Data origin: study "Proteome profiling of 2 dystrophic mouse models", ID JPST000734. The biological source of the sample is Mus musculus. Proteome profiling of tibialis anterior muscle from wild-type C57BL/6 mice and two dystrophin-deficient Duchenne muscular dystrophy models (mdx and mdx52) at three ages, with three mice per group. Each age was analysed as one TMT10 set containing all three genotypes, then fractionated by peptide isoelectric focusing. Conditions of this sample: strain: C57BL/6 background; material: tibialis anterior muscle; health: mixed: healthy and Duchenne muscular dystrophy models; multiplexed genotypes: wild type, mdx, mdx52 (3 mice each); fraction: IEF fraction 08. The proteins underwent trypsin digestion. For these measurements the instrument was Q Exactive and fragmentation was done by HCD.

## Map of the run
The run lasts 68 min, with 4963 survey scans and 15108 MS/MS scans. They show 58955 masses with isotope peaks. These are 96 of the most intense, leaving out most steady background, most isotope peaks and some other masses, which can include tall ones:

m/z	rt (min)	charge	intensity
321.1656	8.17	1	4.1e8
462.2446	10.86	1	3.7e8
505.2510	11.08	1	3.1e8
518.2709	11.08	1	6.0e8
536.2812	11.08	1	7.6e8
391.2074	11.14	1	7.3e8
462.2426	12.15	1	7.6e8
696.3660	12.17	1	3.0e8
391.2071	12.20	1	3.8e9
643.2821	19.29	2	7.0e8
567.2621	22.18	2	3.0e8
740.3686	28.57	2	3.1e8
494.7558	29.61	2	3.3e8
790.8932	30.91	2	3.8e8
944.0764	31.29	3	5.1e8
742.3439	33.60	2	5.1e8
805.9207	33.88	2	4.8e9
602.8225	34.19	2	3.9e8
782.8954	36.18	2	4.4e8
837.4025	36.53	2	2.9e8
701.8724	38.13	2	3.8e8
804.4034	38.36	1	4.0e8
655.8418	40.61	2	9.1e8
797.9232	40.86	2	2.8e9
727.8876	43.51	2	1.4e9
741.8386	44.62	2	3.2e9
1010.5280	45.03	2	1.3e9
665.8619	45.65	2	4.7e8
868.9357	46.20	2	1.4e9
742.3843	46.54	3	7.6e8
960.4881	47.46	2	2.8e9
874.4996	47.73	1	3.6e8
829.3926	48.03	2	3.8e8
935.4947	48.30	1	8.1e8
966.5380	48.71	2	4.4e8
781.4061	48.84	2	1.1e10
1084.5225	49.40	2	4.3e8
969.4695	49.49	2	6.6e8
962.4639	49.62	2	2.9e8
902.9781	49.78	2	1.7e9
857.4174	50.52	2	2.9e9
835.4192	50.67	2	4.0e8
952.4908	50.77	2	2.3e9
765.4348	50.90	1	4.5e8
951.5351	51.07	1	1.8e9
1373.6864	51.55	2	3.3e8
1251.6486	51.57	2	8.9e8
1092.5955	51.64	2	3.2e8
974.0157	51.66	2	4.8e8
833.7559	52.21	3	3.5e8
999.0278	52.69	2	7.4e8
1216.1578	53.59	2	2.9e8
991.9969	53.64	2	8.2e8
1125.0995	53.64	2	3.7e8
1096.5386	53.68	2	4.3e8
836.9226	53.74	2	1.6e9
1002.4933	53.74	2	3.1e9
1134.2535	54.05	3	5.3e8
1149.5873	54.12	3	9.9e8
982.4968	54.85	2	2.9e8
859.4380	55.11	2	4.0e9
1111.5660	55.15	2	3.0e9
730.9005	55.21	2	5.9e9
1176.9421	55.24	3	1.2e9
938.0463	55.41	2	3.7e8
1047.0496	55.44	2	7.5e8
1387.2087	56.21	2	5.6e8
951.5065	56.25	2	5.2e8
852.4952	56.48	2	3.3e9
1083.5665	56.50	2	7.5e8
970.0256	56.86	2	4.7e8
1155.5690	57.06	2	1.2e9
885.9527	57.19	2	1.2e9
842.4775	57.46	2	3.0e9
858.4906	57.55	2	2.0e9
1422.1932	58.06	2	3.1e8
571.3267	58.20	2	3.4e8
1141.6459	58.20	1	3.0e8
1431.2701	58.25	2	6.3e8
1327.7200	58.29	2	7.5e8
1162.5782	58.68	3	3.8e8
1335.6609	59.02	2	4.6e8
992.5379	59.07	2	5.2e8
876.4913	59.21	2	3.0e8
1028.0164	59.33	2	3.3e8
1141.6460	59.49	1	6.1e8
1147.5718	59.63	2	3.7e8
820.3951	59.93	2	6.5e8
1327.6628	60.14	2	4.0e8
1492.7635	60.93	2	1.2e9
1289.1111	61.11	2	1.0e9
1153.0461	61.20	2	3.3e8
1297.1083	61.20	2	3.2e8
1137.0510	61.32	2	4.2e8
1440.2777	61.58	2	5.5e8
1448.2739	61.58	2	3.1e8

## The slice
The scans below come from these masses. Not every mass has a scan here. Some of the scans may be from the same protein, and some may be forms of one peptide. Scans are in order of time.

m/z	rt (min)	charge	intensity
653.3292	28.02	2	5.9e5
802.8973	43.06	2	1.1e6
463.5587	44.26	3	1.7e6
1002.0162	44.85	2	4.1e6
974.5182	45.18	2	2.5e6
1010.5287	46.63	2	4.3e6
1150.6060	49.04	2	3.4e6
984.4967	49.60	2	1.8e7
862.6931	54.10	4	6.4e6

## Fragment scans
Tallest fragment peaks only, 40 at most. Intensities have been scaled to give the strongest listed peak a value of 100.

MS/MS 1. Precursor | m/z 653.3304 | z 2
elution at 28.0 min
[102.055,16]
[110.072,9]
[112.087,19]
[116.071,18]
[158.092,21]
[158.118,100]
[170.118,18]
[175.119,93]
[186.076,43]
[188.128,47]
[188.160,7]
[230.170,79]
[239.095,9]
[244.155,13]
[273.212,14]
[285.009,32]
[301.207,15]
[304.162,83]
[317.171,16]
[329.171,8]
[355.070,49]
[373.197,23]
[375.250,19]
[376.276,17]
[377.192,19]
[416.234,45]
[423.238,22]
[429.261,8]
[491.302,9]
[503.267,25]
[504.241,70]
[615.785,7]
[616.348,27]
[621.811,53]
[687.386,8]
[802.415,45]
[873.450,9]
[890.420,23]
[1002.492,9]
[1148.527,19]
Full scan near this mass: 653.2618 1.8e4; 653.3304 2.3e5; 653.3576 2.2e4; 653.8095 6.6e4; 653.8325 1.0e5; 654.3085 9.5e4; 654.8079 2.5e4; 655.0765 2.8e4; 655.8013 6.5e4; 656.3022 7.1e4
Best match: (+229.16)-ADSLADAEER (prob. 99%)
Protein: Myosin-1 (Myh1, Q5SX40) (or a close relative)
Ions assigned:
175.119 y1
304.162 y2
504.241 y4
890.420 y8
301.207 b1
416.234 b2
503.267 b3
616.348 b4
687.386 b5
802.415 b6
873.450 b7
1002.492 b8
158.092 y1-NH3
273.212 a1
102.055 immonium E
112.087 immonium R-NH3
230.170 intact tag

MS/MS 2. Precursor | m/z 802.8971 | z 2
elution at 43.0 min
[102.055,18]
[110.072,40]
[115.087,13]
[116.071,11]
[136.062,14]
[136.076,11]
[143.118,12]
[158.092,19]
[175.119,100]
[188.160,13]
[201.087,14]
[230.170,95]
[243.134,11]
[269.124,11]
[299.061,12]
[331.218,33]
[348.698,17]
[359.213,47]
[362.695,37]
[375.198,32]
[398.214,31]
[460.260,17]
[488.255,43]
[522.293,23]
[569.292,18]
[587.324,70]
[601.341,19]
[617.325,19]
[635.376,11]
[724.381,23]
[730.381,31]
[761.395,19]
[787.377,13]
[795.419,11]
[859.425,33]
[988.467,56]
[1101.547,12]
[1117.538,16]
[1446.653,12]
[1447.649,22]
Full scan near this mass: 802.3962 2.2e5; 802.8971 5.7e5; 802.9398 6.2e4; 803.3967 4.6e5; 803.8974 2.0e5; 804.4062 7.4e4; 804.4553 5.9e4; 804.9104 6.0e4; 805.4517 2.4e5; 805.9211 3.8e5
Best match: (+229.16)-EELEEELEAER (prob. 50%); else (+229.16)-EELEEEIEAER (prob. 50%)
The sequence fits with Ile and with Leu.
Protein: Myosin-1 (Myh1, Q5SX40) (or a close relative)
Ions assigned under the best match:
175.119 y1
375.198 y3
617.325 y5
1117.538 y9
359.213 b1
488.255 b2
601.341 b3
730.381 b4
859.425 b5
988.467 b6
1101.547 b7
158.092 y1-NH3
331.218 a1
460.260 a2
201.087 internal EA
243.134 internal EL
102.055 immonium E
230.170 intact tag

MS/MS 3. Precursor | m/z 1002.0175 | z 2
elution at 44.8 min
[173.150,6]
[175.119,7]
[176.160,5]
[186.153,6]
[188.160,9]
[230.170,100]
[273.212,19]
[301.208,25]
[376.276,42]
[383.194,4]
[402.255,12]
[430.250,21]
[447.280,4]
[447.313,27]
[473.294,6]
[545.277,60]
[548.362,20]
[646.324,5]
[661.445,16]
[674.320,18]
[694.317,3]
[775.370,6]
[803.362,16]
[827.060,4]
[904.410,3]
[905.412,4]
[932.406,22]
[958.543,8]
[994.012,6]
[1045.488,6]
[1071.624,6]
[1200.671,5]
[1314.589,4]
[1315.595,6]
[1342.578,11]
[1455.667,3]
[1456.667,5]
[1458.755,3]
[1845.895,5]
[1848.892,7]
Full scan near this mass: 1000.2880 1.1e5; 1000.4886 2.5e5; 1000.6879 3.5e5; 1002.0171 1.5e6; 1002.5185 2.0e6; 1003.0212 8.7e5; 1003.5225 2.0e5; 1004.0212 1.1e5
Best match: (+229.16)-AEDEEEIN(-17.03)AELTAK(+229.16) (prob. 70%); else anything else (prob. 30%)
Protein: Myosin-1 (Myh1, Q5SX40) (or a close relative), if the peptide is right
Ions assigned:
376.276 y1
447.313 y2
548.362 y3
661.445 y4
958.543 y7
1071.624 y8
1200.671 y9
1458.755 y11
301.208 b1
430.250 b2
545.277 b3
674.320 b4
803.362 b5
932.406 b6
1045.488 b7
1342.578 b10
1455.667 b11
273.212 a1
402.255 a2
646.324 a4
775.370 a5
904.410 a6
1314.589 a10
230.170 intact tag
1315.595 a10 isotope

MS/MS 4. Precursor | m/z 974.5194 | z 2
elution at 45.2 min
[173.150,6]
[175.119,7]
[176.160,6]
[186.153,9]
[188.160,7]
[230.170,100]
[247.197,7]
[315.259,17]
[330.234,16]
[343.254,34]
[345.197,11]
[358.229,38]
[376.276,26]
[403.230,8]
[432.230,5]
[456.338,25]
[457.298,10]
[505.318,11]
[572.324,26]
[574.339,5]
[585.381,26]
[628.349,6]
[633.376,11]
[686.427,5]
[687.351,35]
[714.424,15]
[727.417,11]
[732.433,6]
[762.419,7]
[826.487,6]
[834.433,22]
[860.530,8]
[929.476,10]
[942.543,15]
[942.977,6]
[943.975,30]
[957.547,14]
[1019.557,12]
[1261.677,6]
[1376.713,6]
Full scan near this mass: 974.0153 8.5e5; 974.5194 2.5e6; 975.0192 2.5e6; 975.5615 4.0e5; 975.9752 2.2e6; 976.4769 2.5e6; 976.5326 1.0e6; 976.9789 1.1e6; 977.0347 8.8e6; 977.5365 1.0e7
Best match: (+229.16)-QVDDLEGSLEQEK(+229.16) (prob. 99%)
Protein: Myosin-1 (Myh1, Q5SX40) (or a close relative)
Ions assigned:
376.276 y1
505.318 y2
633.376 y3
762.419 y4
1019.557 y7
1261.677 y9
1376.713 y10
358.229 b1
457.298 b2
572.324 b3
687.351 b4
929.476 b6
330.234 a1
230.170 intact tag

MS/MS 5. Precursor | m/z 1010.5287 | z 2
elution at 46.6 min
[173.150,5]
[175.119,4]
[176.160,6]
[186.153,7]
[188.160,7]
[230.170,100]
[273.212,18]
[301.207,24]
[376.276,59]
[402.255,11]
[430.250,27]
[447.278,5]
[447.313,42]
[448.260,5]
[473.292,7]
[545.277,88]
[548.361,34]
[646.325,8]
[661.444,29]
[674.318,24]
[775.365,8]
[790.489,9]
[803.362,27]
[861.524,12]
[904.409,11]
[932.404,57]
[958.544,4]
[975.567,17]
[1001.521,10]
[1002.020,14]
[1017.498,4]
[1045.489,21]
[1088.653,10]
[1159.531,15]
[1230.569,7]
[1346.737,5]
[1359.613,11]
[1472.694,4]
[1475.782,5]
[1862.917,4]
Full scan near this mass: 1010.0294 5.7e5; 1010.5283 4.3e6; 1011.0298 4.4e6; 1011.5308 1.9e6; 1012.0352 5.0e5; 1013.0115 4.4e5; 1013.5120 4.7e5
Best match: (+229.16)-AEDEEEINAELTAK(+229.16) (prob. 99%)
Protein: Myosin-1 (Myh1, Q5SX40) (or a close relative)
Ions assigned:
376.276 y1
447.313 y2
548.361 y3
661.444 y4
790.489 y5
861.524 y6
975.567 y7
1088.653 y8
1346.737 y10
1475.782 y11
301.207 b1
430.250 b2
545.277 b3
674.318 b4
803.362 b5
932.404 b6
1045.489 b7
1159.531 b8
1230.569 b9
1359.613 b10
1472.694 b11
958.544 y7-NH3
273.212 a1
402.255 a2
646.325 a4
775.365 a5
904.409 a6
1017.498 a7
1001.521 precursor-H2O++
1002.020 precursor-NH3++
230.170 intact tag

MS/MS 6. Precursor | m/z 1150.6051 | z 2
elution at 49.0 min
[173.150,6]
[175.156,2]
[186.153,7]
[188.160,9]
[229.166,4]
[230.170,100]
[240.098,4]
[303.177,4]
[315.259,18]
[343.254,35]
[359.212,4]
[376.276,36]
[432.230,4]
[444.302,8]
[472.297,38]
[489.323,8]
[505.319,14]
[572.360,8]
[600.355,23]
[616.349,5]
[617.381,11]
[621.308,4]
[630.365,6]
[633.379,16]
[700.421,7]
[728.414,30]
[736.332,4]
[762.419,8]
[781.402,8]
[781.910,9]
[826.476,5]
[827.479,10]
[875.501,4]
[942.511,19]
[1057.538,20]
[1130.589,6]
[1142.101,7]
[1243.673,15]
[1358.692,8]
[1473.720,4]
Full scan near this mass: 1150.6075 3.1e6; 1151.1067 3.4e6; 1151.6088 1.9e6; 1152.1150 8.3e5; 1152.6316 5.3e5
Compared with scan 4, the neutral mass is about 352.17 Da heavier. The peaks in common include that scan's y1, y2, y3 and y4.
Best match: (+229.16)-LEQQVDDLEGS(-18.01)LEQEK(+229.16) (prob. 60%); else (+229.16)-LEQQVDDLE(-18.01)GSLEQEK(+229.16) (prob. 25%)
Positional isomers that this scan does not fully resolve.
Protein: Myosin-1 (Myh1, Q5SX40) (or a close relative)
Ions assigned under the best match:
376.276 y1
505.319 y2
633.379 y3
762.419 y4
875.501 y5
1130.589 y8
1243.673 y9
1358.692 y10
1473.720 y11
343.254 b1
472.297 b2
600.355 b3
728.414 b4
827.479 b5
942.511 b6
1057.538 b7
616.349 y3-NH3
315.259 a1
444.302 a2
572.360 a3
700.421 a4
1142.101 precursor-NH3++
230.170 intact tag

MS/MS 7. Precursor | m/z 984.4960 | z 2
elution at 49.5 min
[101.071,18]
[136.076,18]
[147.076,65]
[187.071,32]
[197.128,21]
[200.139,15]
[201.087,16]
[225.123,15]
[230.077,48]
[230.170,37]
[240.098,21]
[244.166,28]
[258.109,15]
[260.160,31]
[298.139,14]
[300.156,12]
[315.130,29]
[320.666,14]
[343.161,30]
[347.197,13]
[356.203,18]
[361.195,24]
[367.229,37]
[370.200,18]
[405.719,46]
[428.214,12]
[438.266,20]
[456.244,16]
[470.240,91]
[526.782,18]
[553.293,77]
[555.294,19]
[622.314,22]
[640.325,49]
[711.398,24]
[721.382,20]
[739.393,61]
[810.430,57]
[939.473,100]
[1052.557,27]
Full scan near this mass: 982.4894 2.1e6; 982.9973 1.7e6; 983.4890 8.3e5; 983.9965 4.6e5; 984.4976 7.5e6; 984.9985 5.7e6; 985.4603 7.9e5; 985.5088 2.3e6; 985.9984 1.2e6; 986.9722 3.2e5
Best match: (+229.16)-HADSVAELGEQIDNLQ (prob. 99%)
Protein: Myosin-1 (Myh1, Q5SX40) (or a close relative)
Ions assigned:
147.076 y1
260.160 y2
367.229 b1
438.266 b2
553.293 b3
640.325 b4
739.393 b5
810.430 b6
939.473 b7
1052.557 b8
526.782 b8++
555.294 b9++
622.314 b4-H2O
721.382 b5-H2O
711.398 a5
187.071 internal AD
201.087 internal AE
230.077 internal DN
240.098 internal EQ-H2O
258.109 internal EQ
300.156 internal VAE
315.130 internal GEQ
343.161 internal IDN
428.214 internal LGEQ
456.244 internal IDNL
101.071 immonium Q
230.170 intact tag

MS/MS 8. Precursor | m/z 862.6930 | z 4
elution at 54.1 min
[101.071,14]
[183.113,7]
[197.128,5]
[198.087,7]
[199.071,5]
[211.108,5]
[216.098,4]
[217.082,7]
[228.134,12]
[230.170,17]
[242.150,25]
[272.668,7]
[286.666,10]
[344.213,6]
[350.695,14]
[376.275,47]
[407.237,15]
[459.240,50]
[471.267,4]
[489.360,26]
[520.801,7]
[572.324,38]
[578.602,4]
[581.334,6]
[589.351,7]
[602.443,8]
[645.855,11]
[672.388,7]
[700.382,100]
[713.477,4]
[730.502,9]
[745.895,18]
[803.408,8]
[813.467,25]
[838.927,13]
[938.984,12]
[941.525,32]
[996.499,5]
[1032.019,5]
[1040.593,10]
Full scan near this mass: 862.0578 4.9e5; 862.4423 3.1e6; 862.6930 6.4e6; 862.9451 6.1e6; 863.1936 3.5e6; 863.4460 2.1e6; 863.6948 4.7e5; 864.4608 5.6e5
Best match: (+229.16)-NDLQLQVQSEADSLADAEERC(+57.02)DQLIK(+229.16) isolated at M+1 (prob. 98%)
Protein: Myosin-1 (Myh1, Q5SX40)
Ions assigned:
376.275 y1
489.360 y2
602.443 y3
730.502 y4
581.334 y7++
645.855 y8++
745.895 y10++
803.408 y11++
838.927 y12++
938.984 y14++
996.499 y15++
1032.019 y16++
344.213 b1
459.240 b2
572.324 b3
700.382 b4
813.467 b5
941.525 b6
1040.593 b7
713.477 y4-NH3
672.388 a4
198.087 internal QS-H2O
199.071 internal SE-H2O
216.098 internal QS
217.082 internal SE
228.134 internal QV
242.150 internal LQ
101.071 immonium Q
230.170 intact tag

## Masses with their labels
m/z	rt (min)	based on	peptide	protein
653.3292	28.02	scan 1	(+229.16)-ADSLADAEER	Myh1 (or a close relative)
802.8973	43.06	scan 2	(+229.16)-EELEEELEAER (I or L uncertain)	Myh1 (or a close relative)
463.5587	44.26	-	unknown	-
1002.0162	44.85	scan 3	(+229.16)-AEDEEEIN(-17.03)AELTAK(+229.16) (uncertain)	Myh1 (or a close relative), if the peptide is right
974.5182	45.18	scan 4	(+229.16)-QVDDLEGSLEQEK(+229.16)	Myh1 (or a close relative)
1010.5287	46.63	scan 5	(+229.16)-AEDEEEINAELTAK(+229.16)	Myh1 (or a close relative)
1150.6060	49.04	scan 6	(+229.16)-LEQQVDDLEGS(-18.01)LEQEK(+229.16) (site uncertain)	Myh1 (or a close relative)
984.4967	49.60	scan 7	(+229.16)-HADSVAELGEQIDNLQ	Myh1 (or a close relative)
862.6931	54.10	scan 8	(+229.16)-NDLQLQVQSEADSLADAEERC(+57.02)DQLIK(+229.16) isolated at M+1	Myh1

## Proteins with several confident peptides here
- Scans 1, 2, 4, 5, 6, 7 and 8: 7 peptides of Myosin-1 (Myh1, Q5SX40). These scans cover residues 892-917, 933-946, 1034-1049, 1123-1133 and 1203-1218 of its 1942 residues. 6 of the peptides could also come from a close relative. Scan 3 may belong here too.